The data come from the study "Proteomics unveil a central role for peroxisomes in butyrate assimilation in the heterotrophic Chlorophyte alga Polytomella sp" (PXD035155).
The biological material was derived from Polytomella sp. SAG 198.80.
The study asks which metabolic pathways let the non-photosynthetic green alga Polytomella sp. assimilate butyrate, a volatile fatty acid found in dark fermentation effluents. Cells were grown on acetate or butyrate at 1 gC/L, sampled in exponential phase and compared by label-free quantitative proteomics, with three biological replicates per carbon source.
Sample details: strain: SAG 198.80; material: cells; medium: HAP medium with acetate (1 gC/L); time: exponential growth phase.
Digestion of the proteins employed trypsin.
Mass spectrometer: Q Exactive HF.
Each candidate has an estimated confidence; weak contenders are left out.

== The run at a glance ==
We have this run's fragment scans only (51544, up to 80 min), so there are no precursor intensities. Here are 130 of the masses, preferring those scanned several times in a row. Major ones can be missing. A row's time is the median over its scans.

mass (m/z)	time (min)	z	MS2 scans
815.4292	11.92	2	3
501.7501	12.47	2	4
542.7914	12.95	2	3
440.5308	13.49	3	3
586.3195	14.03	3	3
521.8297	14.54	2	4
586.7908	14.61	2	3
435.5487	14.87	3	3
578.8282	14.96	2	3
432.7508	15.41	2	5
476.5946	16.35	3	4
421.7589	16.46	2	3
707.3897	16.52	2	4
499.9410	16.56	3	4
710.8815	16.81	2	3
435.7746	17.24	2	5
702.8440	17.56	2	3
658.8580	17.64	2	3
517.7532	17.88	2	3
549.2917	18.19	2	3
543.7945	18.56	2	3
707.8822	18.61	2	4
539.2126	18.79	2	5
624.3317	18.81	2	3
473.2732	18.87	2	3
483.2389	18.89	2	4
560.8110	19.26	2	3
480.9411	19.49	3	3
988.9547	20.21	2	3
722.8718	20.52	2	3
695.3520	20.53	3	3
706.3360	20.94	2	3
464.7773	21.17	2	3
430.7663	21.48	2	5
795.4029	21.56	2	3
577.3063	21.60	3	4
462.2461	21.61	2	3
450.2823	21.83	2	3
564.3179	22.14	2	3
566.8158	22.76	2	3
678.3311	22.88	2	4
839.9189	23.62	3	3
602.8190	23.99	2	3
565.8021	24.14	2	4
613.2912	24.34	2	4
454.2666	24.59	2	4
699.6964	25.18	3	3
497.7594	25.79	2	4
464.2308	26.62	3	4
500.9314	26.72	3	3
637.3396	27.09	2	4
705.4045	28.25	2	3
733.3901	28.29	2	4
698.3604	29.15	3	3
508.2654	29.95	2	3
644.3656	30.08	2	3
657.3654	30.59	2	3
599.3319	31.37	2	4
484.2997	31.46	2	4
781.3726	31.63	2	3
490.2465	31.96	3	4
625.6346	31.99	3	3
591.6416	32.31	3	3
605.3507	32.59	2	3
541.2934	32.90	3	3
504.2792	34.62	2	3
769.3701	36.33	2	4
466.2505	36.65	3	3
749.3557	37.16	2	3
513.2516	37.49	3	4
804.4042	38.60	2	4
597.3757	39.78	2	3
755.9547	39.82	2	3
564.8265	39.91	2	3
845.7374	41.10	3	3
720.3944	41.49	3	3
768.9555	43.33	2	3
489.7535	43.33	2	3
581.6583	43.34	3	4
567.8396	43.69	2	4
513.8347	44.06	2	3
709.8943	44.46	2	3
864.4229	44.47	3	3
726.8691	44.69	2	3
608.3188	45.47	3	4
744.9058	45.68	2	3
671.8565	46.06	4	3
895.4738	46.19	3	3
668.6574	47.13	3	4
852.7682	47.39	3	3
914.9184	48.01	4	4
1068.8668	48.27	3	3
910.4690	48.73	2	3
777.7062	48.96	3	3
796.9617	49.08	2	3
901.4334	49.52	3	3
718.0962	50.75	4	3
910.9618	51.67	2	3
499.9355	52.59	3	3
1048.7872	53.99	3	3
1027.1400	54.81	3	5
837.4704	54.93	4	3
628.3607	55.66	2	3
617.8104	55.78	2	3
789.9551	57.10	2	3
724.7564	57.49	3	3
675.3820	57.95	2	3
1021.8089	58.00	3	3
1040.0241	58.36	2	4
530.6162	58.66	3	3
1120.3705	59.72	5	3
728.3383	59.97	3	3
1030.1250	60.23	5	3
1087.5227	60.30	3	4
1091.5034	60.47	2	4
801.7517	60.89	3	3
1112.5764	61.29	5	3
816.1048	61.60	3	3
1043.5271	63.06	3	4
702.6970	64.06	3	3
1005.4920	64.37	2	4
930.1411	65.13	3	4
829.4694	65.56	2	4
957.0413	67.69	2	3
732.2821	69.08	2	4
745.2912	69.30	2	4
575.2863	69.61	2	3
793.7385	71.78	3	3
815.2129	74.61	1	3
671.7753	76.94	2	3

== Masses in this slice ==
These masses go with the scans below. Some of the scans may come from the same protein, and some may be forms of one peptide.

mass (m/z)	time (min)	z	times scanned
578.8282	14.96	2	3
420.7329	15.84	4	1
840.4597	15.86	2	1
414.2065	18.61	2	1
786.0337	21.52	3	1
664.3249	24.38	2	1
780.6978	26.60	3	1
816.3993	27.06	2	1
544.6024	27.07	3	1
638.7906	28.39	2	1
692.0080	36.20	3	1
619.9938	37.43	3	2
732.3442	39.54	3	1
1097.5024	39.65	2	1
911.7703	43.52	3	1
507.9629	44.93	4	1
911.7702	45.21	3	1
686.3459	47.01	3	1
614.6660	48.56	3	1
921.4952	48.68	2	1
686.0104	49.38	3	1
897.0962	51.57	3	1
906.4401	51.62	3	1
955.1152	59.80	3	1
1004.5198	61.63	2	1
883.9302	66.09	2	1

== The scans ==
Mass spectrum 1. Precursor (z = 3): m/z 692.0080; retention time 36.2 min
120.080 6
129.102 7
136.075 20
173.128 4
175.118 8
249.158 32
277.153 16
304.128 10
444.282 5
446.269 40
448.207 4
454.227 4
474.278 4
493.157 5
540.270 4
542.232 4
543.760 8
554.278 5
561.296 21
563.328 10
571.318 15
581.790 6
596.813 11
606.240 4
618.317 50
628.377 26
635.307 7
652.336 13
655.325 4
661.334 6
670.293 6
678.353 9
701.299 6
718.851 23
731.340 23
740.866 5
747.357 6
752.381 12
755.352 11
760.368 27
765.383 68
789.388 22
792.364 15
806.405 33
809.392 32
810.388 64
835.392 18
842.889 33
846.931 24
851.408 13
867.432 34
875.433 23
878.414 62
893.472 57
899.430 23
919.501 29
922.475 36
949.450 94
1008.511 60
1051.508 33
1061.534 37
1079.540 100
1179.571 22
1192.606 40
Ions assigned:
mz,ion
175.118,y1+ +R
446.269,y4+ +GTL
561.296,y5+ +N(+0.98)
618.317,y6+ +G
765.383,y7+ +F
893.472,y8+ +K
1008.511,y9+ +D
1079.540,y10+ +A
540.270,y10++
1192.606,y11+ +L
596.813,y11++
661.334,y12++ +E
718.851,y13++ +D
792.364,y14++ +M(+15.99)
842.889,y15++ +T
899.430,y16++ +L
277.153,b2+ +LY
655.325,b11++
1061.534,y10-H2O+
652.336,y12-H2O++
760.368,y14-CH4SO++
867.432,y16-CH4SO++
249.158,a2+
493.157,internal-TM(+15.99)DE
120.080,imm. F
136.075,imm. Y
Leading candidate: LYLTM(+15.99)DELADKFGN(+0.98)GTLR
Confidence: 99%
From: assimilatory sulfite reductase (ferredoxin) (PPAR00522_LOCUS3157, A0A7S0UMK6, Polytomella parva)

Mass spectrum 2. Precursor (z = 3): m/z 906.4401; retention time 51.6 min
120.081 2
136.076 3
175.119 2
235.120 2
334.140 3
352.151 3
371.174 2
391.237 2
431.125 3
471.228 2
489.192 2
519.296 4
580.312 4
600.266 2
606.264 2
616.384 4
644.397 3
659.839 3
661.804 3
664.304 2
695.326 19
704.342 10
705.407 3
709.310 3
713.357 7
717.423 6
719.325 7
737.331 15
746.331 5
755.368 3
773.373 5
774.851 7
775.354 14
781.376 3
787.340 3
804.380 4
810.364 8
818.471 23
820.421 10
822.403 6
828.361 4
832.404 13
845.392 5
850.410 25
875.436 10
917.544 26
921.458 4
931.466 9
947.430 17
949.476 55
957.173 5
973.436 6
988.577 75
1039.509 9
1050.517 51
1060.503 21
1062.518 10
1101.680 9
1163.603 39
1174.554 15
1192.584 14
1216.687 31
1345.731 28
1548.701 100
Ions assigned:
mz,ion
391.237,y3+ +LMK
519.296,y4+ +Q
705.407,y6+ +SV
820.421,y7+ +D
1050.517,y9+ +TE
1163.603,y10+ +I
235.120,b2+ +HP
737.331,b6+
850.410,b7+ +L
949.476,b8+ +V
1192.584,b10+ +NE
704.342,b12++ +NT
719.325,b6-H2O+
832.404,b7-H2O+
931.466,b8-H2O+
1174.554,b10-H2O+
695.326,b12-H2O++
471.228,internal-PLME
713.357,internal-PLMEEL
120.081,imm. F
Leading candidate: HPLMEELVNENTFITEDSVQLMK
Confidence: 99%
From: assimilatory sulfite reductase (ferredoxin) (PPAR00522_LOCUS3157, A0A7S0UMK6, Polytomella parva)
Likely interfering peptide: TSYLEDIAVTTGATLVR [z=2] - y1+ 175.119, b3+ 352.151, y6+ 616.384, b6+ 709.310, y7+ 717.423, y8+ 818.471, y9+ 917.544, y10+ 988.577, y12+ 1216.687, y13+ 1345.731

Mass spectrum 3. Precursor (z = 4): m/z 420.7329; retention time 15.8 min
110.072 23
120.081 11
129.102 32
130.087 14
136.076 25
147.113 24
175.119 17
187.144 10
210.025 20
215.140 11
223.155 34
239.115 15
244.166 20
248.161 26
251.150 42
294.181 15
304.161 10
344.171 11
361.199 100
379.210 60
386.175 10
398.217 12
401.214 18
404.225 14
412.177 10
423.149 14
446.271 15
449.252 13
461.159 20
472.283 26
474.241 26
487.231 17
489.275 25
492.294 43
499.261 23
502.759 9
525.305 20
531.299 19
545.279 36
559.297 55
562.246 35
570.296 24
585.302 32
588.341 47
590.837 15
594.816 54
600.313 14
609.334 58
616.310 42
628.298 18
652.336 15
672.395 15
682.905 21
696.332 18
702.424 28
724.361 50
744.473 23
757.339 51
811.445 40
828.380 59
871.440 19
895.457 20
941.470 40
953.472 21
Ions assigned:
mz,ion
147.113,y1+ +K
248.161,y2+ +T
502.759,y8++
559.297,y9++ +I
594.816,y10++ +A
251.150,b2+ +HI
379.210,b3+ +Q
492.294,b4+ +L
531.299,b9++
129.102,y1-H2O+
130.087,y1-NH3+
361.199,b3-H2O+
223.155,a2+
499.261,internal-IRND
110.072,imm. H
Leading candidate: HIQLAIRNDEELTK
Confidence: 99%
From: Histone H2A (PPAR00522_LOCUS13584, A0A7S0V360, Polytomella parva)

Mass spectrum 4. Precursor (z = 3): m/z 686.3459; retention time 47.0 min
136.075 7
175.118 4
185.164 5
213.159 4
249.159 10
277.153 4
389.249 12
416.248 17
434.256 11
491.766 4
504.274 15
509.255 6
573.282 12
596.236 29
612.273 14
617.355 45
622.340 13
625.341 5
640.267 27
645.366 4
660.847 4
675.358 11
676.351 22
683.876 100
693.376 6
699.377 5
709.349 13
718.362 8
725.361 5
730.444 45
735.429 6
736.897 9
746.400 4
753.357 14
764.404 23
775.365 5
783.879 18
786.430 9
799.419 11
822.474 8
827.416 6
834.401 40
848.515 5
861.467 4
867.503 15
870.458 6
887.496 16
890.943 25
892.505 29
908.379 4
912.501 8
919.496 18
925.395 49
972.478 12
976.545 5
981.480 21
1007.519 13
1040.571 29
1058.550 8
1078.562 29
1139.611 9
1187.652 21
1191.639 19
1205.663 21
Compared with scan 1, the neutral mass is about 16.99 Da lighter. Recurring here: that scan's b2+ and y1+. Moved by the same mass, divided by the ion's charge: that scan's y14++ to 783.879, y15++ to 834.401, y16++ to 890.943.
Ions assigned:
mz,ion
175.118,y1+ +R
389.249,y3+ +TL
764.404,y7+
892.505,y8+ +K
1007.519,y9+ +D
1078.562,y10+ +A
1191.639,y11+ +L
660.847,y12++ +E
718.362,y13++ +D
783.879,y14++ +M
834.401,y15++ +T
890.943,y16++ +L
972.478,y17++ +Y
277.153,b2+ +LY
746.400,y7-H2O+
709.349,y13-H2O++
775.365,y14-NH3++
249.159,a2+
136.075,imm. Y
Leading candidate: LYLTMDELADKFGNGTLR
Confidence: 99%
From: assimilatory sulfite reductase (ferredoxin) (PPAR00522_LOCUS3157, A0A7S0UMK6, Polytomella parva)

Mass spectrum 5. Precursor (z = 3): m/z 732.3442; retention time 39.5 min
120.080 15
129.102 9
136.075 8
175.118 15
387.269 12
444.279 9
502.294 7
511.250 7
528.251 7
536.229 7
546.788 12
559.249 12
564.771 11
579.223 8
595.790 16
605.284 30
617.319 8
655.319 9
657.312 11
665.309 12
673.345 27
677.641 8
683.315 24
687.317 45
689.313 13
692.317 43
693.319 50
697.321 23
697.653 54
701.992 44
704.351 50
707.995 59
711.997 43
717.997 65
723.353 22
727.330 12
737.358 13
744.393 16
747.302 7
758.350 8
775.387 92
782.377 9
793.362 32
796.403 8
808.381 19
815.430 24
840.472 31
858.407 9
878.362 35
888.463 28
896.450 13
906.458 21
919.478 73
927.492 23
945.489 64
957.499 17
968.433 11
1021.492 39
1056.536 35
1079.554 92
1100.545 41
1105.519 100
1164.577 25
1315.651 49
Ions assigned:
mz,ion
175.118,y1+ +R
605.284,y5+
704.351,y6+ +V
775.387,y7+ +A
888.463,y8+ +L
945.489,y9+ +G
1105.519,y10+ +C(+57.02)
1315.651,y12+ +PL
579.223,b5+
747.302,b7+ +PA
878.362,b8+ +M
687.317,y6-NH3+
758.350,y7-NH3+
927.492,y9-H2O+
683.315,b7-CH4SO+
Leading candidate: LSM(+15.99)AC(+57.02)PAMPLC(+57.02)GLAVTEAER at M+2
Confidence: 95%
From: assimilatory sulfite reductase (ferredoxin) (PPAR00522_LOCUS3157, A0A7S0UMK6, Polytomella parva)

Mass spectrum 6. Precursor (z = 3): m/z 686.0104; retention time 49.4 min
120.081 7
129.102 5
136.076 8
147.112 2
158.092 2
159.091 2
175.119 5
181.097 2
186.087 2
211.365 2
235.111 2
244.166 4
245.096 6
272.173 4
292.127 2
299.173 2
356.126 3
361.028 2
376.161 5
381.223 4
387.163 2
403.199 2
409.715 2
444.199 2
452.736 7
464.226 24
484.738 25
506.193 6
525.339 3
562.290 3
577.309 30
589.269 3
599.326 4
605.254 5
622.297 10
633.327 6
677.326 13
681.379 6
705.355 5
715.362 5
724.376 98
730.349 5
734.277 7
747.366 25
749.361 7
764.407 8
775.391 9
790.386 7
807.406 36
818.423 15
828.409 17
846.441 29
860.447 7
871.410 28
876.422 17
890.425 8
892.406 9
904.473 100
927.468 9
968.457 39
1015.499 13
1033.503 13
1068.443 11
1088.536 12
Ions assigned:
mz,ion
175.119,y1+ +R
464.226,y3+ +AW(+31.99)
577.309,y4+ +L
724.376,y5+ +F
871.410,y6+ +M(+15.99)
968.457,y7+ +P
484.738,y7++
633.327,b5+
747.366,b6+ +N
846.441,b7+ +V
158.092,y1-NH3+
376.161,y2-NH3+
904.473,y7-CH4SO+
452.736,y7-CH4SO++
1033.503,y8-CH4SO+
730.349,b6-NH3+
828.409,b7-H2O+
245.096,internal-PM(+15.99)
403.199,internal-LAW(+31.99)
120.081,imm. F
159.091,imm. W
Leading candidate: LKDFENVLEPM(+15.99)FLAW(+31.99)R
Confidence: 90%
From: assimilatory sulfite reductase (ferredoxin) (PPAR00522_LOCUS3157, A0A7S0UMK6, Polytomella parva)

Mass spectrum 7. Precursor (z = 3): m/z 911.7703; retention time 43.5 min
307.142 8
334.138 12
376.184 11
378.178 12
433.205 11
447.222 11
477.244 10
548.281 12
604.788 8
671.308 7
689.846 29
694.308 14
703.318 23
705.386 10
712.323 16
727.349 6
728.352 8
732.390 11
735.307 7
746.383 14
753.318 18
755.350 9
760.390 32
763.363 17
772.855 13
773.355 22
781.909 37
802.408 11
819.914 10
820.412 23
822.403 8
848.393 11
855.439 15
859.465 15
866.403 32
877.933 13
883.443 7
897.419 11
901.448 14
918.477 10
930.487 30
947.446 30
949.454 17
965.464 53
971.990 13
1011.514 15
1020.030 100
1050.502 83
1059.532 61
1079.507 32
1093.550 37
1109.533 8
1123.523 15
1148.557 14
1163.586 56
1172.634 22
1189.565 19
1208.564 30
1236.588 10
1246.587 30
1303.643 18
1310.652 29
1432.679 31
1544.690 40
Against scan 2, this peptide measures about 15.99 Da heavier. The peaks in common include that scan's y7+, y9+ and y10+. Moved by the same mass, divided by the ion's charge: scan 2's b6+ to 753.318, b7+ to 866.403, b8+ to 965.464, b10+ to 1208.564, b12++ to 712.323.
Ions assigned:
mz,ion
705.386,y6+
820.412,y7+ +D
949.454,y8+ +E
1050.502,y9+ +T
1163.586,y10+ +I
1310.652,y11+ +F
763.363,y13++ +NT
753.318,b6+
866.403,b7+ +L
965.464,b8+ +V
1079.507,b9+ +N
1208.564,b10+ +E
604.788,b10++
712.323,b12++ +NT
802.408,y7-H2O+
735.307,b6-H2O+
848.393,b7-H2O+
947.446,b8-H2O+
703.318,b12-H2O++
Leading candidate: HPLM(+15.99)EELVNENTFITEDSVQLMK
Confidence: 99%
From: assimilatory sulfite reductase (ferredoxin) (PPAR00522_LOCUS3157, A0A7S0UMK6, Polytomella parva)

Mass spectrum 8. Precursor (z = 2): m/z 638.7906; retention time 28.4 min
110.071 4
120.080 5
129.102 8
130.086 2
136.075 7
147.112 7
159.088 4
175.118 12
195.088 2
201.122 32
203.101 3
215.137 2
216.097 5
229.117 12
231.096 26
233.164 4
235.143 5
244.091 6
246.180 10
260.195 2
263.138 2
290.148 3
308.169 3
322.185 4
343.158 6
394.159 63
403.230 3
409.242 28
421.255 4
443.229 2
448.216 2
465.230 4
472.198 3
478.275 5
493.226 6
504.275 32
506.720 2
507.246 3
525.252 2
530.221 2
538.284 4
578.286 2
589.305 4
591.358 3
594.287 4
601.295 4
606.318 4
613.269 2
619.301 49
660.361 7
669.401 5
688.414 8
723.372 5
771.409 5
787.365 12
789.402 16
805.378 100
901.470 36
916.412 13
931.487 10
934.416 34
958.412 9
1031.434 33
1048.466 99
Ions assigned:
mz,ion
175.118,y1+ +R
290.148,y2+ +D
403.230,y3+ +I
504.275,y4+ +T
619.301,y5+ +D
805.378,y6+ +W
934.416,y7+ +E
1048.466,y8+ +N
229.117,b2+ +DI
343.158,b3+ +N
472.198,b4+ +E
601.295,y5-H2O+
787.365,y6-H2O+
916.412,y7-H2O+
1031.434,y8-NH3+
201.122,a2+
215.137,internal-TI
216.097,internal-NE-CO
244.091,internal-NE
Leading candidate: DINEWDTIDR
Confidence: 99%
From: assimilatory sulfite reductase (ferredoxin) (PPAR00522_LOCUS3157, A0A7S0UMK6, Polytomella parva)

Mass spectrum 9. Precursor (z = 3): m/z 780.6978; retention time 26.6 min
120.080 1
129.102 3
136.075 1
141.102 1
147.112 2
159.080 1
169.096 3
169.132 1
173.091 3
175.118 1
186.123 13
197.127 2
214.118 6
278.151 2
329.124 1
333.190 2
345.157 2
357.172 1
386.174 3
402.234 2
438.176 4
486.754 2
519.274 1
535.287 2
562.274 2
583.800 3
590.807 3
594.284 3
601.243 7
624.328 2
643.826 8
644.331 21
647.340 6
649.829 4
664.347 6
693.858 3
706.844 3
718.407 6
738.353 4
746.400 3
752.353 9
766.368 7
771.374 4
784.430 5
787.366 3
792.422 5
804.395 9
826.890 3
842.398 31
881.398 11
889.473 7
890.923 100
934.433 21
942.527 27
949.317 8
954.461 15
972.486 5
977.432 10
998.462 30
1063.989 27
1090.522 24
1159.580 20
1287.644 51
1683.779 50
Ions assigned:
mz,ion
147.112,y1+ +K
278.151,y2+ +M
438.176,y3+ +C(+57.02)
601.243,y4+ +Y
1683.779,y13+
842.398,y13++
890.923,y14++ +P
934.433,y15++ +S
998.462,y17++ +GA
1063.989,y18++ +M
214.118,b2+ +NV
345.157,b3+ +M
129.102,y1-H2O+
186.123,a2+
136.075,imm. Y
Leading candidate: NVMGASPPLVNRPDYQYC(+57.02)MK
Confidence: 90%
From: assimilatory sulfite reductase (ferredoxin) (PPAR00522_LOCUS3157, A0A7S0UMK6, Polytomella parva)

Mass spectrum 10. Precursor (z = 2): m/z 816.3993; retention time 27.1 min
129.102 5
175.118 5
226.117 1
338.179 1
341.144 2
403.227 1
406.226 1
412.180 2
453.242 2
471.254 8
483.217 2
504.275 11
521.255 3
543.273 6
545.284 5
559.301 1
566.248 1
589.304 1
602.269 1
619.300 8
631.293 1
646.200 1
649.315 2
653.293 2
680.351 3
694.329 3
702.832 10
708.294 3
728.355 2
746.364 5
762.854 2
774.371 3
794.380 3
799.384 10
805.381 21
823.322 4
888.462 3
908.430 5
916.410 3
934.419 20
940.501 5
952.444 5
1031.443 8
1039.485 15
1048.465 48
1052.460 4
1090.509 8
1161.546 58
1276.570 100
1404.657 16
Against scan 8, this peptide measures about 355.22 Da heavier. Recurring here: that scan's y1+, y3+, y4+, y5+, y6+, y7+ and y8+.
Ions assigned:
mz,ion
175.118,y1+ +R
403.227,y3+ +ID
504.275,y4+ +T
619.300,y5+ +D
805.381,y6+ +W
934.419,y7+ +E
1048.465,y8+ +N
1161.546,y9+ +I
1276.570,y10+ +D
1404.657,y11+ +K
702.832,y11++
471.254,b5+
602.269,y5-NH3+
916.410,y7-H2O+
1031.443,y8-NH3+
694.329,y11-NH3++
453.242,b5-H2O+
Leading candidate: GGIKDINEWDTIDR
Confidence: 99%
From: assimilatory sulfite reductase (ferredoxin) (PPAR00522_LOCUS3157, A0A7S0UMK6, Polytomella parva)

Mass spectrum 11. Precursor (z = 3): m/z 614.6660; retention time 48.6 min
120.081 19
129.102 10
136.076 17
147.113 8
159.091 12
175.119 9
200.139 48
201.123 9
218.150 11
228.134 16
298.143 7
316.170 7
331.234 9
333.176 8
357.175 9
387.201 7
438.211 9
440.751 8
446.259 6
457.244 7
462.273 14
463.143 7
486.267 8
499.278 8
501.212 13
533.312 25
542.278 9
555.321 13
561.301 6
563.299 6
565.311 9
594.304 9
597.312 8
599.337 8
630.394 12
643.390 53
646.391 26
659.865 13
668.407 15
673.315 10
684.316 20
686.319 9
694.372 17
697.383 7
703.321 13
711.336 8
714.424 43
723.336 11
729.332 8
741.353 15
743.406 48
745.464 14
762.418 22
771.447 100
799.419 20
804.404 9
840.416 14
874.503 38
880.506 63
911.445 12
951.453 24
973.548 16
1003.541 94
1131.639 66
Ions assigned:
mz,ion
147.113,y1+ +K
218.150,y2+ +A
331.234,y3+ +L
462.273,y4+ +M
533.312,y5+ +A
646.391,y6+ +I
745.464,y7+ +V
874.503,y8+ +E
1003.541,y9+ +E
1131.639,y10+ +K
743.406,y13++ +PAW
228.134,b2+ +NI
357.175,b3+ +E
711.336,b6+ +PAW
129.102,y1-H2O+
201.123,y2-NH3+
799.419,y14-NH3++
951.453,b8-NH3+
804.404,b14-NH3++
200.139,a2+
316.170,internal-IAM
741.353,internal-PAWKEE
159.091,imm. W
Leading candidate: NIEPAWKEEVIAMLAK
Confidence: 99%
From: assimilatory sulfite reductase (ferredoxin) (PPAR00522_LOCUS3157, A0A7S0UMK6, Polytomella parva)

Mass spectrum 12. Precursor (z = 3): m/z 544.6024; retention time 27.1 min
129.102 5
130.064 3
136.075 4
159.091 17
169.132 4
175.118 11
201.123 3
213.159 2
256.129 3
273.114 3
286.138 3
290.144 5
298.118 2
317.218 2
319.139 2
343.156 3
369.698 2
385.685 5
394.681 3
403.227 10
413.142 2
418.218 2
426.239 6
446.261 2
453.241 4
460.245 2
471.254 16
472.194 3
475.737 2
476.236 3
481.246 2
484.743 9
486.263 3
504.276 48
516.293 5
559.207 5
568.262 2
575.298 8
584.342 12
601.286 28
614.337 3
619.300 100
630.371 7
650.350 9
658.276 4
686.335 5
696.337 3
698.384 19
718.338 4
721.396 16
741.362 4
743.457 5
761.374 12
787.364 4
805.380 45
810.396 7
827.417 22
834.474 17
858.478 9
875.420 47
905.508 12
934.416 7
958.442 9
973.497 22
The same neutral mass as scan 10, at another charge and at about the same time. Recurring here: that scan's b5+, y1+, y3+, y4+, y5+, y6+ and y7+.
Ions assigned:
mz,ion
175.118,y1+ +R
290.144,y2+ +D
403.227,y3+ +I
504.276,y4+ +T
619.300,y5+ +D
805.380,y6+ +W
934.416,y7+ +E
471.254,b5+
584.342,b6+ +I
698.384,b7+ +N
827.417,b8+ +E
486.263,y4-H2O+
601.286,y5-H2O+
787.364,y6-H2O+
394.681,y6-NH3++
453.241,b5-H2O+
810.396,b8-NH3+
159.091,imm. W
Leading candidate: GGIKDINEWDTIDR
Confidence: 99%
From: assimilatory sulfite reductase (ferredoxin) (PPAR00522_LOCUS3157, A0A7S0UMK6, Polytomella parva)

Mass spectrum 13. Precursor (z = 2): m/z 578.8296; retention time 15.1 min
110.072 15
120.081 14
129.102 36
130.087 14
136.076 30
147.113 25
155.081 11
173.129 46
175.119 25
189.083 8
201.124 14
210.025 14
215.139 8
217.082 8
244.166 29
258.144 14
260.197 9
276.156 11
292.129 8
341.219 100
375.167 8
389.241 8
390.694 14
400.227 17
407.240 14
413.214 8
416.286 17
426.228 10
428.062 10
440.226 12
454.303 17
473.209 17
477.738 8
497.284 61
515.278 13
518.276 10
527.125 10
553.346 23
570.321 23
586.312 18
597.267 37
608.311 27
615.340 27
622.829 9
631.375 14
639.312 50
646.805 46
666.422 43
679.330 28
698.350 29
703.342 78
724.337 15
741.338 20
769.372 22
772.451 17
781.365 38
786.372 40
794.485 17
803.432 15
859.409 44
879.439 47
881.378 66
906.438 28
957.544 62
Ions assigned:
mz,ion
147.113,y1+ +K
260.197,y2+ +L
416.286,y4+ +GV
553.346,y5+ +H
666.422,y6+ +L
794.485,y7+ +Q
957.544,y8+ +Y
129.102,y1-H2O+
130.087,y1-NH3+
473.209,b4-H2O+
724.337,b6-NH3+
781.365,b7-NH3+
390.694,b7-H2O++
879.439,b8-H2O+
440.226,b8-H2O++
570.321,precursor-NH3++
407.240,internal-LHGV
110.072,imm. H
136.076,imm. Y
Leading candidate: QAYQLHGVLK
Confidence: 99%
From: assimilatory sulfite reductase (ferredoxin) (PPAR00522_LOCUS3157, A0A7S0UMK6, Polytomella parva)

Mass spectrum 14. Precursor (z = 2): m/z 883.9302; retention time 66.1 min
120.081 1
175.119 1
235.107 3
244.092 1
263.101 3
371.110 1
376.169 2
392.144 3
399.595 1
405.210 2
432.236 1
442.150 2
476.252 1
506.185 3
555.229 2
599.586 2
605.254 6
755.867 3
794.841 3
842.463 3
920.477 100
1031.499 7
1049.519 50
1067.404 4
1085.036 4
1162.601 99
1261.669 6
Ions assigned:
mz,ion
175.119,y1+ +R
432.236,y3+ +AW
920.477,y7+
1049.519,y8+ +E
1162.601,y9+ +L
1261.669,y10+ +V
263.101,b2+ +DF
392.144,b3+ +E
506.185,b4+ +N
605.254,b5+ +V
1031.499,y8-H2O+
235.107,a2+
244.092,internal-EN
376.169,internal-PMF
120.081,imm. F
Leading candidate: DFENVLEPMFLAWR
Confidence: 99%
From: assimilatory sulfite reductase (ferredoxin) (PPAR00522_LOCUS3157, A0A7S0UMK6, Polytomella parva)

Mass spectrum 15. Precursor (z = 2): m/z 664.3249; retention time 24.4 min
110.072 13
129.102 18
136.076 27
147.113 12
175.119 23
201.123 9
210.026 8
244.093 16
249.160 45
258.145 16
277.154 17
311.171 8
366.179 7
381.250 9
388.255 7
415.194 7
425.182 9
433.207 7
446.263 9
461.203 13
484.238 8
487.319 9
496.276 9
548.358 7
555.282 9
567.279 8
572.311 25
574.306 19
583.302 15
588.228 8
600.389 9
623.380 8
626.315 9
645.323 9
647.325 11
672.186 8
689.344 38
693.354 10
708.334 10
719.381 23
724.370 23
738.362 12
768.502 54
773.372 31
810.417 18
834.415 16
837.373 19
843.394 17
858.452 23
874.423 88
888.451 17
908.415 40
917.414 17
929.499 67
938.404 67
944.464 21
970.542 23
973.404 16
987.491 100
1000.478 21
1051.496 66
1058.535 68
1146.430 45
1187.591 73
Ions assigned:
mz,ion
147.113,y1+ +K
446.263,y4+ +LAD
837.373,y7+ +M(+15.99)DE
938.404,y8+ +T
1051.496,y9+ +L
277.154,b2+ +LY
129.102,y1-H2O+
773.372,y7-CH4SO+
461.203,y8-NH3++
249.160,a2+
136.076,imm. Y
Leading candidate: LYLTM(+15.99)DELADK
Confidence: 99%
From: assimilatory sulfite reductase (ferredoxin) (PPAR00522_LOCUS3157, A0A7S0UMK6, Polytomella parva)

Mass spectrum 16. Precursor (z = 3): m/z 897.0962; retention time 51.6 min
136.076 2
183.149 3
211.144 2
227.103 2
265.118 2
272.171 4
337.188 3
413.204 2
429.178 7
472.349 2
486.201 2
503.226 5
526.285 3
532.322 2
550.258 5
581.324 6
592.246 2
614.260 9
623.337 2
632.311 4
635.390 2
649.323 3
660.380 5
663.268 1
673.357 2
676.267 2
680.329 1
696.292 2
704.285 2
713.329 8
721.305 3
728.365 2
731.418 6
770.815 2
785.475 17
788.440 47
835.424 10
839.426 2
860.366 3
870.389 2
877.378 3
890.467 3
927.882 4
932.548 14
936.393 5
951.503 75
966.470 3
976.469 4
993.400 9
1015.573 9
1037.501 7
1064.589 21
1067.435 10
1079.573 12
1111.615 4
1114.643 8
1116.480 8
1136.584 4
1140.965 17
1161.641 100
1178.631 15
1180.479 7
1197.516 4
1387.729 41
Ions assigned:
mz,ion
272.171,y2+ +PR
532.322,y4+ +FL
660.380,y5+ +Q
731.418,y6+ +A
788.440,y7+ +G
951.503,y8+ +Y
1064.589,y9+ +L
1161.641,y10+ +P
581.324,y10++
1387.729,y12+ +PE
592.246,b6-H2O+
183.149,internal-PL-CO
211.144,internal-PL
227.103,internal-PE
136.076,imm. Y
Leading candidate: AYNGFGTNFENSPEPLYGAQFLPR
Confidence: 90%
From: assimilatory sulfite reductase (ferredoxin) (PPAR00522_LOCUS3157, A0A7S0UMK6, Polytomella parva)

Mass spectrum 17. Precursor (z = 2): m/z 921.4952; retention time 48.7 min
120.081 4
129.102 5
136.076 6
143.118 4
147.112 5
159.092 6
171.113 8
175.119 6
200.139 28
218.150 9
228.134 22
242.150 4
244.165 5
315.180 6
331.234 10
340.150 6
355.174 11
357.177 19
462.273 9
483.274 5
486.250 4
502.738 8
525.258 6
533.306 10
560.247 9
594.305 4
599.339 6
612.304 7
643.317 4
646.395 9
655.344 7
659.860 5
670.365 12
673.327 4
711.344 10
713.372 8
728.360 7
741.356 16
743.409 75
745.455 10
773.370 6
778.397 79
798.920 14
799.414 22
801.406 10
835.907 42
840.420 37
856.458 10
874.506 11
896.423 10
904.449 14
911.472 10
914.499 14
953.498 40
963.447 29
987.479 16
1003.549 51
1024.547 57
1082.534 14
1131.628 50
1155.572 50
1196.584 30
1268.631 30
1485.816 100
The same neutral mass as scan 11, at another charge and at about the same time. Shared peaks include that scan's y4+, y5+, y6+, y7+, y8+, y9+, y10+ and y13++.
Ions assigned:
mz,ion
147.112,y1+ +K
218.150,y2+ +A
331.234,y3+ +L
462.273,y4+ +M
533.306,y5+ +A
646.395,y6+ +I
745.455,y7+ +V
874.506,y8+ +E
1003.549,y9+ +E
1131.628,y10+ +K
1485.816,y13+ +PAW
743.409,y13++
228.134,b2+ +NI
357.177,b3+ +E
525.258,b5+ +PA
711.344,b6+ +W
1196.584,b10+
655.344,b11++ +I
129.102,y1-H2O+
798.920,y14-H2O++
799.414,y14-NH3++
340.150,b3-NH3+
200.139,a2+
315.180,internal-WK
355.174,internal-PAW
483.274,internal-PAWK
741.356,internal-PAWKEE
159.092,imm. W
Leading candidate: NIEPAWKEEVIAMLAK
Confidence: 99%
From: assimilatory sulfite reductase (ferredoxin) (PPAR00522_LOCUS3157, A0A7S0UMK6, Polytomella parva)

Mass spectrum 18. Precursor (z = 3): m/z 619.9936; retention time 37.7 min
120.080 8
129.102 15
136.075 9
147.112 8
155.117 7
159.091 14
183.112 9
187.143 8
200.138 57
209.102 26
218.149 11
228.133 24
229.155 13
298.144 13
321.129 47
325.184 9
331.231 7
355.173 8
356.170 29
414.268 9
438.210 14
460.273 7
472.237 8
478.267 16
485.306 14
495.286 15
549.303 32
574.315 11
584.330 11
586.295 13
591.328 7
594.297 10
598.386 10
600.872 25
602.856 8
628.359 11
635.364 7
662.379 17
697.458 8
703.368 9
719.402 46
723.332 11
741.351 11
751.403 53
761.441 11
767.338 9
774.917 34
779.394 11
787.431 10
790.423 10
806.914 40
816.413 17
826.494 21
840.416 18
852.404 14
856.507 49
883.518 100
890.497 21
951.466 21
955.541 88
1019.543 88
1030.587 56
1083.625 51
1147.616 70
Compared with scan 11, the neutral mass is about 15.98 Da heavier. Recurring here: scan 11's b2+, y1+, y2+ and y3+. Moved by the same mass: that scan's y4+ to 478.267, y5+ to 549.303, y6+ to 662.379, y8+ to 890.497, y9+ to 1019.543.
Ions assigned:
mz,ion
147.112,y1+ +K
218.149,y2+ +A
331.231,y3+ +L
478.267,y4+ +M(+15.99)
549.303,y5+ +A
662.379,y6+ +I
890.497,y8+ +EV
1019.543,y9+ +E
574.315,y10++ +K
751.403,y13++ +PAW
228.133,b2+ +NI
129.102,y1-H2O+
414.268,y4-CH4SO+
485.306,y5-CH4SO+
598.386,y6-CH4SO+
697.458,y7-CH4SO+
826.494,y8-CH4SO+
955.541,y9-CH4SO+
719.402,y13-CH4SO++
806.914,y14-H2O++
200.138,a2+
355.173,internal-PAW
741.351,internal-PAWKEE
159.091,imm. W
Leading candidate: NIEPAWKEEVIAM(+15.99)LAK
Confidence: 99%
From: assimilatory sulfite reductase (ferredoxin) (PPAR00522_LOCUS3157, A0A7S0UMK6, Polytomella parva)

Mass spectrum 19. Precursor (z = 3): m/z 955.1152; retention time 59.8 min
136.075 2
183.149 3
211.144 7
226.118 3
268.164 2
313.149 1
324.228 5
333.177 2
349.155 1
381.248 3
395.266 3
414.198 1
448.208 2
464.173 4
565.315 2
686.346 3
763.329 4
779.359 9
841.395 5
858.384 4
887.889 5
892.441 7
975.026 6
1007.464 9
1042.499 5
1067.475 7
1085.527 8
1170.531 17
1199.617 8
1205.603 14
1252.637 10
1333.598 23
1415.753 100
Ions assigned:
mz,ion
333.177,y3+ +GEK
448.208,y4+ +D
779.359,y6+ +W(+31.99)L
892.441,y7+ +I
1007.464,y8+ +D
1170.531,y9+ +Y
1333.598,y10+ +Y
349.155,b3+ +YAN
464.173,b4+ +D
763.329,b7+ +IAD
1042.499,y18-NH3++
313.149,internal-PQS
414.198,internal-ANDI
136.075,imm. Y
Leading candidate: YANDIADLLTPQSGAYYDIW(+31.99)LDGEK
Confidence: 40%
From: assimilatory sulfite reductase (ferredoxin) (PPAR00522_LOCUS3157, A0A7S0UMK6, Polytomella parva), if the peptide is right

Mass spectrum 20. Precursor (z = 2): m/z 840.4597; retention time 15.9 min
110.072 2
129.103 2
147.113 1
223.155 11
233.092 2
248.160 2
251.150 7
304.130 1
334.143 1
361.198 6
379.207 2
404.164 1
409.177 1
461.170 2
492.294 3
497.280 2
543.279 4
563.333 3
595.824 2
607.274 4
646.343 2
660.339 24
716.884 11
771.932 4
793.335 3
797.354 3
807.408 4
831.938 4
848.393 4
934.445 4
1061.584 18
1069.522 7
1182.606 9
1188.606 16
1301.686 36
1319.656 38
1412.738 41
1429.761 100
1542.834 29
The same neutral mass as scan 3, at another charge and at about the same time. Recurring here: that scan's b2+, b3+, b4+, y1+ and y2+.
Ions assigned:
mz,ion
147.113,y1+ +K
248.160,y2+ +T
848.393,y7+
1188.606,y10+ +AIR
1301.686,y11+ +L
1429.761,y12+ +Q
1542.834,y13+ +I
771.932,y13++
251.150,b2+ +HI
379.207,b3+ +Q
492.294,b4+ +L
563.333,b5+ +A
1061.584,b9+
595.824,b10++ +E
1319.656,b11+ +E
660.339,b11++
716.884,b12++ +L
129.103,y1-H2O+
1412.738,y12-NH3+
361.198,b3-H2O+
223.155,a2+
831.938,precursor-NH3++
110.072,imm. H
Leading candidate: HIQLAIRNDEELTK
Confidence: 99%
From: Histone H2A (PPAR00522_LOCUS13584, A0A7S0V360, Polytomella parva)

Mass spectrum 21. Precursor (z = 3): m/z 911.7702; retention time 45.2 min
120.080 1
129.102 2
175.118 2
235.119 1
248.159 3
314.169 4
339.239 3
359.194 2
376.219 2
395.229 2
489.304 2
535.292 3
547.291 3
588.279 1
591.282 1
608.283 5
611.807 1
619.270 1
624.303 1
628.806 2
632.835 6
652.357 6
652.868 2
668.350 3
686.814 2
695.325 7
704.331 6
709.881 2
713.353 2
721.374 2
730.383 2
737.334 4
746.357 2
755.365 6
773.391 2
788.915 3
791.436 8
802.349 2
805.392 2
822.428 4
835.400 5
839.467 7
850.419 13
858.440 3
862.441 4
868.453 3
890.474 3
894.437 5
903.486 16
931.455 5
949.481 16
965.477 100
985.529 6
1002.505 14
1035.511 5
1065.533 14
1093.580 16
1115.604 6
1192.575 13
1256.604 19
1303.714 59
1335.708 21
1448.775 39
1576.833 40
Relative to scan 2, this peptide measures about 15.99 Da heavier. Recurring here: scan 2's b2+, b6+, b7+, b8+, b10+ and b12++. Moved by the same mass: that scan's y4+ to 535.292.
Ions assigned:
mz,ion
535.292,y4+
965.477,y8+
235.119,b2+ +HP
608.283,b5+ +LME
737.334,b6+ +E
850.419,b7+ +L
949.481,b8+ +V
1192.575,b10+ +NE
704.331,b12++ +NT
129.102,y1-H2O+
1115.604,y10-CH4SO+
931.455,b8-H2O+
588.279,b10-NH3++
695.325,b12-H2O++
713.353,internal-PLMEEL
120.080,imm. F
Leading candidate: HPLMEELVNENTFITEDSVQLM(+15.99)K
Confidence: 90%
From: assimilatory sulfite reductase (ferredoxin) (PPAR00522_LOCUS3157, A0A7S0UMK6, Polytomella parva)

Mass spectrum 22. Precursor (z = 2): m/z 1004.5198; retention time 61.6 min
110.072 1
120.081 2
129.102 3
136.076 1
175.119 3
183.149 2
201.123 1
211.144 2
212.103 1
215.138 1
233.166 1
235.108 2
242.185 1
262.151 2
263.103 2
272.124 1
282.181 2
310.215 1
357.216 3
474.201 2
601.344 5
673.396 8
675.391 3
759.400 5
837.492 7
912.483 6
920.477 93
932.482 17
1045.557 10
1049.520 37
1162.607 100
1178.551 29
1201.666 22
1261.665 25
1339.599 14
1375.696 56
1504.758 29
Against scan 14, the neutral mass is about 241.18 Da heavier. Shared peaks include scan 14's y1+, y7+, y8+, y9+ and y10+.
Ions assigned:
mz,ion
175.119,y1+ +R
920.477,y7+
1049.520,y8+ +E
1162.607,y9+ +L
1261.665,y10+ +V
1375.696,y11+ +N
1504.758,y12+ +E
242.185,b2+ +LK
357.216,b3+ +D
235.108,internal-DF-CO
263.103,internal-DF
120.081,imm. F
Leading candidate: LKDFENVLEPMFLAWR
Confidence: 99%
From: assimilatory sulfite reductase (ferredoxin) (PPAR00522_LOCUS3157, A0A7S0UMK6, Polytomella parva)

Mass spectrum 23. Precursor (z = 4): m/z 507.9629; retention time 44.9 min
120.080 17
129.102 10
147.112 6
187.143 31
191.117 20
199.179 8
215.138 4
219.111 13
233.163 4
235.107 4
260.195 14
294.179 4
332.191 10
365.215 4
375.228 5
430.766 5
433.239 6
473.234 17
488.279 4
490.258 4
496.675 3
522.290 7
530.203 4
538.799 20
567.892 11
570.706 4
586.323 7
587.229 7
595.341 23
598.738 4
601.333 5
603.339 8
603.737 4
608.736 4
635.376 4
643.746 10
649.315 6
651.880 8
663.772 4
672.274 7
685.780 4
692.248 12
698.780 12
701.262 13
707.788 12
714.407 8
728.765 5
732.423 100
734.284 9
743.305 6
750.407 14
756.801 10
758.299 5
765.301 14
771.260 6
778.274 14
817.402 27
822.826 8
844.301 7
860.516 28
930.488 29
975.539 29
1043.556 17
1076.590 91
Ions assigned: nothing assigned
Leading candidate: unknown

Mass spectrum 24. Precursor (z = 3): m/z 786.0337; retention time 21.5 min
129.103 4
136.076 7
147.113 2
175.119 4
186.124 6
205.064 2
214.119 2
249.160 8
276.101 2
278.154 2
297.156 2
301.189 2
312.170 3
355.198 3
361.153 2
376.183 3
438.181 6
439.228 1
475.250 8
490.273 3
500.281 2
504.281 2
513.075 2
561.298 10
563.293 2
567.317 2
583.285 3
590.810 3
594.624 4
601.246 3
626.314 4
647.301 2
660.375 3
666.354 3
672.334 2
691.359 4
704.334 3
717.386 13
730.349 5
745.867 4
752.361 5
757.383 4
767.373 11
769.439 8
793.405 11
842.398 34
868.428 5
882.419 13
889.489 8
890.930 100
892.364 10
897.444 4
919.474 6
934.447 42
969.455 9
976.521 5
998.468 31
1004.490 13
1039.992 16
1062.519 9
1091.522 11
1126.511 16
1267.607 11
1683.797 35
Compared with scan 9, the neutral mass is about 16.01 Da heavier. Shared peaks include that scan's y2+, y3+, y4+, y13+, y13++, y14++, y15++ and y17++.
Ions assigned:
mz,ion
147.113,y1+ +K
278.154,y2+ +M
438.181,y3+ +C(+57.02)
601.246,y4+ +Y
892.364,y6+ +YQ
1683.797,y13+
842.398,y13++
890.930,y14++ +P
934.447,y15++ +S
998.468,y17++ +GA
214.119,b2+ +NV
361.153,b3+ +M(+15.99)
1039.992,b18++
129.103,y1-H2O+
882.419,y14-NH3++
297.156,b3-CH4SO+
666.354,b13-H2O++
186.124,a2+
205.064,internal-M(+15.99)G
276.101,internal-M(+15.99)GA
136.076,imm. Y
Leading candidate: NVM(+15.99)GASPPLVNRPDYQYC(+57.02)MK
Confidence: 99%
From: assimilatory sulfite reductase (ferredoxin) (PPAR00522_LOCUS3157, A0A7S0UMK6, Polytomella parva)

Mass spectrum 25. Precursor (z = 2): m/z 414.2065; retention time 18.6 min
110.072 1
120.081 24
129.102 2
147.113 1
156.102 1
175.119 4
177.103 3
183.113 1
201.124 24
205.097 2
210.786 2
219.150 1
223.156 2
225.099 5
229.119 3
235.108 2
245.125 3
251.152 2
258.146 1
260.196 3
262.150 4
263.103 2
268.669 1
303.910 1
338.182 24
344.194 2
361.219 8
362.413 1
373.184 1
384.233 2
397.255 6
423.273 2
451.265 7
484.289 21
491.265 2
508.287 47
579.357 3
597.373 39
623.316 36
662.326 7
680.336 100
Ions assigned:
mz,ion
175.119,y1+ +R
262.150,y2+ +S
361.219,y3+ +V
508.287,y4+ +F
623.316,y5+ +D
680.336,y6+ +G
205.097,b2+ +FG
245.125,y2-NH3+
344.194,y3-NH3+
491.265,y4-NH3+
662.326,y6-H2O+
177.103,a2+
235.108,internal-DF-CO
263.103,internal-DF
120.081,imm. F
Leading candidate: FGDFVSR
Confidence: 99%
From: assimilatory sulfite reductase (ferredoxin) (PPAR00522_LOCUS3157, A0A7S0UMK6, Polytomella parva)

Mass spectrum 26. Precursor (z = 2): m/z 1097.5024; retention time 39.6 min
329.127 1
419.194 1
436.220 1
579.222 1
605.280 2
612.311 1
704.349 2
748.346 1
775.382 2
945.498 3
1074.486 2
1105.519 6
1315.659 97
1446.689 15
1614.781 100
Ions assigned:
mz,ion
605.280,y5+
704.349,y6+ +V
775.382,y7+ +A
945.498,y9+ +GL
1105.519,y10+ +C(+57.02)
1315.659,y12+ +PL
1446.689,y13+ +M
1614.781,y15+ +PA
419.194,b4+
579.222,b5+ +C(+57.02)
329.127,internal-AC(+57.02)P
612.311,internal-PLC(+57.02)GLA
Leading candidate: LSM(+15.99)AC(+57.02)PAMPLC(+57.02)GLAVTEAER at M+1
Confidence: 90%
From: assimilatory sulfite reductase (ferredoxin) (PPAR00522_LOCUS3157, A0A7S0UMK6, Polytomella parva)

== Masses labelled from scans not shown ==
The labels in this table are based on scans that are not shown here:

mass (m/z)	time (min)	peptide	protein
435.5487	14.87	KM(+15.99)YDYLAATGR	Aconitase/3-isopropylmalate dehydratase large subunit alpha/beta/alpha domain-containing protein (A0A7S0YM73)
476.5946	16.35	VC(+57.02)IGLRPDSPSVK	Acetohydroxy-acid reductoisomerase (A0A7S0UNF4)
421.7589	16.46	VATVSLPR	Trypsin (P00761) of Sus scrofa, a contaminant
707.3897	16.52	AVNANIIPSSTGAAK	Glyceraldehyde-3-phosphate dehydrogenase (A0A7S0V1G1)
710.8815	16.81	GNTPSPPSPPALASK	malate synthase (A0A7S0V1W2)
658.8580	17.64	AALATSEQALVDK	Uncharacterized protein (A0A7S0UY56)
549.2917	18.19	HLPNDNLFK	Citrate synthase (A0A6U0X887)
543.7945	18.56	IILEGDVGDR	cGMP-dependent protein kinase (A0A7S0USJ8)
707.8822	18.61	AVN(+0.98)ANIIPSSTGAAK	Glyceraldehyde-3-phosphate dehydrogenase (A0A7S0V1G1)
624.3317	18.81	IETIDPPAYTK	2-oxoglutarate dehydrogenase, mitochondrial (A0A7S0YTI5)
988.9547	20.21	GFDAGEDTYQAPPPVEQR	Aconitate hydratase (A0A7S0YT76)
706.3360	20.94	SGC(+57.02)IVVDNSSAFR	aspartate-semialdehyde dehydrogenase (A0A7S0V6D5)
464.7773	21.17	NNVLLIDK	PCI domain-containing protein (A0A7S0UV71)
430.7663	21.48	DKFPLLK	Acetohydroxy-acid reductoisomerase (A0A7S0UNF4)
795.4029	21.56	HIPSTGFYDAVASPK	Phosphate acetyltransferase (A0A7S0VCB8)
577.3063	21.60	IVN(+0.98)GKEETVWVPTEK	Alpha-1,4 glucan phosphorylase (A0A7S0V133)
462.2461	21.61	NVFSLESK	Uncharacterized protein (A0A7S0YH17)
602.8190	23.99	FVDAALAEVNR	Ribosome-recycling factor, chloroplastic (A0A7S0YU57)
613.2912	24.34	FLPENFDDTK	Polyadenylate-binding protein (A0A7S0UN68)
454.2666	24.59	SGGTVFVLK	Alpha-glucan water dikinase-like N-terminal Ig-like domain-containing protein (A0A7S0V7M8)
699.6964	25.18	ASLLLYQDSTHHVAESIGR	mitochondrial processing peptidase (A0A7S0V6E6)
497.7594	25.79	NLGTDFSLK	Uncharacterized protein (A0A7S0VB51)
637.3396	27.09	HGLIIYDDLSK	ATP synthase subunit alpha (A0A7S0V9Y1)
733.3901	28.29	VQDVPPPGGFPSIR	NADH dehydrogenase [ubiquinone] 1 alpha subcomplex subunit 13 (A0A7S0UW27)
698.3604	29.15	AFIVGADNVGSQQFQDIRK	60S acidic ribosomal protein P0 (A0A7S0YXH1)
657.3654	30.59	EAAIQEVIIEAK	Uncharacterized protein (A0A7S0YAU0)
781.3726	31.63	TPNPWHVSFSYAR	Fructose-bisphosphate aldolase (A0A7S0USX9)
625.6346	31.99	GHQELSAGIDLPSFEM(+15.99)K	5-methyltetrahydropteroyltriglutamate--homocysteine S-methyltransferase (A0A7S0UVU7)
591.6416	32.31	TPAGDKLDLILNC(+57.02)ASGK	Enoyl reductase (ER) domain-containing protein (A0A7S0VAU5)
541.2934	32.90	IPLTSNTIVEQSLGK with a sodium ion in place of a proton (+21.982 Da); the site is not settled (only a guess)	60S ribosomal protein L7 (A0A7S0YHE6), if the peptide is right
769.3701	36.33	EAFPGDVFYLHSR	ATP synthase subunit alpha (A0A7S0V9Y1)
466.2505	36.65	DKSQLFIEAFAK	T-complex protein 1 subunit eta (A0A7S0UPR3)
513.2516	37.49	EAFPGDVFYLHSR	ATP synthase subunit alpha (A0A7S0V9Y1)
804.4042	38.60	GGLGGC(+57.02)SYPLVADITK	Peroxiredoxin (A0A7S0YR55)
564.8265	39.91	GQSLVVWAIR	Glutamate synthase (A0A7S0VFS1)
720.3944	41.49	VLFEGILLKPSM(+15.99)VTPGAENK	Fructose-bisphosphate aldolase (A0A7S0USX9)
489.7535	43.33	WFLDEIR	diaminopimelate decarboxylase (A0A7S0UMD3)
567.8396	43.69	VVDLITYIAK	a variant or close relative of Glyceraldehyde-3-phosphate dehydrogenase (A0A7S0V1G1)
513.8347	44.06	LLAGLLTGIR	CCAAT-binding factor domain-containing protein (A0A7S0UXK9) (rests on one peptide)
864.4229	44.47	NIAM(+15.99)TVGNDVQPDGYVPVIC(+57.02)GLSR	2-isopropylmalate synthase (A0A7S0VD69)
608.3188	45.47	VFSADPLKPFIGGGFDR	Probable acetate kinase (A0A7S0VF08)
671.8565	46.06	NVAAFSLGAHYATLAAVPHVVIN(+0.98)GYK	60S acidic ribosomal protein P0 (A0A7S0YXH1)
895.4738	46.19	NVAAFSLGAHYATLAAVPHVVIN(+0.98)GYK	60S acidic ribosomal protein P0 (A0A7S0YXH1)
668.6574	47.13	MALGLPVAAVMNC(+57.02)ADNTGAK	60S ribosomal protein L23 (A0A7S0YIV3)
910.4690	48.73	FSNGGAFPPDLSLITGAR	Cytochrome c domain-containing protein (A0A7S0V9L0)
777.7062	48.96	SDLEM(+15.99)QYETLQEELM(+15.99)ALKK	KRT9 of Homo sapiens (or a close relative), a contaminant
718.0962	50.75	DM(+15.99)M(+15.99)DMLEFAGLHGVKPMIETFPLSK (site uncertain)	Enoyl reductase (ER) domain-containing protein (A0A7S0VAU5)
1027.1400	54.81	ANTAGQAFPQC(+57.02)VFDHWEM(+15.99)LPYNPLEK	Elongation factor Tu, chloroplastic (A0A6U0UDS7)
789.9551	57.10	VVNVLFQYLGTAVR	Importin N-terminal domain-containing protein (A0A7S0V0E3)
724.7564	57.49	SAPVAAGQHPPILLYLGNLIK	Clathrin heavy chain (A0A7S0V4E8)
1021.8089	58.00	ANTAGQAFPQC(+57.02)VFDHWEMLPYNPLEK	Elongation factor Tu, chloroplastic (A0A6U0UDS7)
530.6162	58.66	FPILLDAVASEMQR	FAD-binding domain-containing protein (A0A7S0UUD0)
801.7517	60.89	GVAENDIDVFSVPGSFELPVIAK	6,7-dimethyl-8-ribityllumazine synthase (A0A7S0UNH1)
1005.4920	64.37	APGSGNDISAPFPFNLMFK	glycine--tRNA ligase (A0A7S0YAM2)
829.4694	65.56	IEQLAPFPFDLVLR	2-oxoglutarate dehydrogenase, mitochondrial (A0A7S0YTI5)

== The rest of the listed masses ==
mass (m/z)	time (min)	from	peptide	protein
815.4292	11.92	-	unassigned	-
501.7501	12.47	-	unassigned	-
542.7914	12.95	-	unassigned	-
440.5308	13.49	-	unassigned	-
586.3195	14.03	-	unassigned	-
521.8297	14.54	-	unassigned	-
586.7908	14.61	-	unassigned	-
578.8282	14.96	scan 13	QAYQLHGVLK	assimilatory sulfite reductase (ferredoxin) (A0A7S0UMK6)
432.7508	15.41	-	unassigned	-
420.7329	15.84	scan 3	HIQLAIRNDEELTK	Histone H2A (A0A7S0V360)
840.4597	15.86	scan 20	HIQLAIRNDEELTK	Histone H2A (A0A7S0V360)
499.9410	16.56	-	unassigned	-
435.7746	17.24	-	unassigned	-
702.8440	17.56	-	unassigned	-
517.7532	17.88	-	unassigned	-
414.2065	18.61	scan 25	FGDFVSR	assimilatory sulfite reductase (ferredoxin) (A0A7S0UMK6)
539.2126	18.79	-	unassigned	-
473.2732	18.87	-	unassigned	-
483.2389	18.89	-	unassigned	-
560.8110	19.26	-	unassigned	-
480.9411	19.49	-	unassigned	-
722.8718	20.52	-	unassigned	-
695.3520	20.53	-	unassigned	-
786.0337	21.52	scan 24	NVM(+15.99)GASPPLVNRPDYQYC(+57.02)MK	assimilatory sulfite reductase (ferredoxin) (A0A7S0UMK6)
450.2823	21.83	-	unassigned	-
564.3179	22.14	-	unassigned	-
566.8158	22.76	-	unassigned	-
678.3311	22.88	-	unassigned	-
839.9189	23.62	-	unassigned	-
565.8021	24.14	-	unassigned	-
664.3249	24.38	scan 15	LYLTM(+15.99)DELADK	assimilatory sulfite reductase (ferredoxin) (A0A7S0UMK6)
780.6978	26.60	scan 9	NVMGASPPLVNRPDYQYC(+57.02)MK	assimilatory sulfite reductase (ferredoxin) (A0A7S0UMK6)
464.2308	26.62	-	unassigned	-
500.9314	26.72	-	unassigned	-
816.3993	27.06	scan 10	GGIKDINEWDTIDR	assimilatory sulfite reductase (ferredoxin) (A0A7S0UMK6)
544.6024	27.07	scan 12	GGIKDINEWDTIDR	assimilatory sulfite reductase (ferredoxin) (A0A7S0UMK6)
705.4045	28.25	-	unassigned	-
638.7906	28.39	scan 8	DINEWDTIDR	assimilatory sulfite reductase (ferredoxin) (A0A7S0UMK6)
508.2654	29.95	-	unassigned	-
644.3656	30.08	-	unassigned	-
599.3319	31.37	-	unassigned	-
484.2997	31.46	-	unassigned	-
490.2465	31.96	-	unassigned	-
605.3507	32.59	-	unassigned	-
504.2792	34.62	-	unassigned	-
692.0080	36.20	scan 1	LYLTM(+15.99)DELADKFGN(+0.98)GTLR	assimilatory sulfite reductase (ferredoxin) (A0A7S0UMK6)
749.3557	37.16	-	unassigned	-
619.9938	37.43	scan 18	NIEPAWKEEVIAM(+15.99)LAK	assimilatory sulfite reductase (ferredoxin) (A0A7S0UMK6)
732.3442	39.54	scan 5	LSM(+15.99)AC(+57.02)PAMPLC(+57.02)GLAVTEAER at M+2	assimilatory sulfite reductase (ferredoxin) (A0A7S0UMK6)
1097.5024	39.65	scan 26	LSM(+15.99)AC(+57.02)PAMPLC(+57.02)GLAVTEAER at M+1	assimilatory sulfite reductase (ferredoxin) (A0A7S0UMK6)
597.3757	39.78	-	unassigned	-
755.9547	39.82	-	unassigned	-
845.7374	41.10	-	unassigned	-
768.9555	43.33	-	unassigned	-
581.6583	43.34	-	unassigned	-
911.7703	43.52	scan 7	HPLM(+15.99)EELVNENTFITEDSVQLMK	assimilatory sulfite reductase (ferredoxin) (A0A7S0UMK6)
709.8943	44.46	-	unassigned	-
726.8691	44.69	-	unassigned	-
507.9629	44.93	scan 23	unassigned	-
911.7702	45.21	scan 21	HPLMEELVNENTFITEDSVQLM(+15.99)K	assimilatory sulfite reductase (ferredoxin) (A0A7S0UMK6)
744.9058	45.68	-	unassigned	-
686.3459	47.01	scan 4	LYLTMDELADKFGNGTLR	assimilatory sulfite reductase (ferredoxin) (A0A7S0UMK6)
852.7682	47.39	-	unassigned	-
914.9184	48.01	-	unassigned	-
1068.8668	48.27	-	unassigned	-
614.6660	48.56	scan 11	NIEPAWKEEVIAMLAK	assimilatory sulfite reductase (ferredoxin) (A0A7S0UMK6)
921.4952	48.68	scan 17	NIEPAWKEEVIAMLAK	assimilatory sulfite reductase (ferredoxin) (A0A7S0UMK6)
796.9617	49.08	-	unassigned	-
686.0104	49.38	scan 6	LKDFENVLEPM(+15.99)FLAW(+31.99)R	assimilatory sulfite reductase (ferredoxin) (A0A7S0UMK6)
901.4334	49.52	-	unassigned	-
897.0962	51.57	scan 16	AYNGFGTNFENSPEPLYGAQFLPR	assimilatory sulfite reductase (ferredoxin) (A0A7S0UMK6)
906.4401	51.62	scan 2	HPLMEELVNENTFITEDSVQLMK	assimilatory sulfite reductase (ferredoxin) (A0A7S0UMK6)
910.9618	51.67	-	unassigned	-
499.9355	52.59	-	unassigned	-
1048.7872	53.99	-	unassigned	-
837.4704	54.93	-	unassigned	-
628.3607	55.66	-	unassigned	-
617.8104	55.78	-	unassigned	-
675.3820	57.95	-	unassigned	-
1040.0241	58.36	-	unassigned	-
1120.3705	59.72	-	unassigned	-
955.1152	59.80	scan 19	YANDIADLLTPQSGAYYDIW(+31.99)LDGEK (only a guess)	assimilatory sulfite reductase (ferredoxin) (A0A7S0UMK6), if the peptide is right
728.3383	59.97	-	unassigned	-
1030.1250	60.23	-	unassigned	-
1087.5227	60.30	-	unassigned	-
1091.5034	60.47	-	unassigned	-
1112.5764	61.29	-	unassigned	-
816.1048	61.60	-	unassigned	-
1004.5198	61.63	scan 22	LKDFENVLEPMFLAWR	assimilatory sulfite reductase (ferredoxin) (A0A7S0UMK6)
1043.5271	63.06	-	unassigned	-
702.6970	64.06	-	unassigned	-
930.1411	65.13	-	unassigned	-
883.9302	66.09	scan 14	DFENVLEPMFLAWR	assimilatory sulfite reductase (ferredoxin) (A0A7S0UMK6)
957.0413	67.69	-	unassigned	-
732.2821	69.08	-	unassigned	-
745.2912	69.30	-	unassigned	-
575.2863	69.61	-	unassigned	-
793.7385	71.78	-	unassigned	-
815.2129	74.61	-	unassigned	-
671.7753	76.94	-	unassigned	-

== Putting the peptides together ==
- Scans 1, 2, 4, 5, 6, 7, 8, 9, 10, 11, 12, 13, 14, 15, 16, 17, 18, 21, 22, 24, 25 and 26: 13 peptides of assimilatory sulfite reductase (ferredoxin) (PPAR00522_LOCUS3157, A0A7S0UMK6, Polytomella parva). These scans cover residues 68-90, 128-145, 150-159, 186-205, 246-269, 454-503, 578-593 and 602-608 of its 642 residues. Scan 19 may belong here too.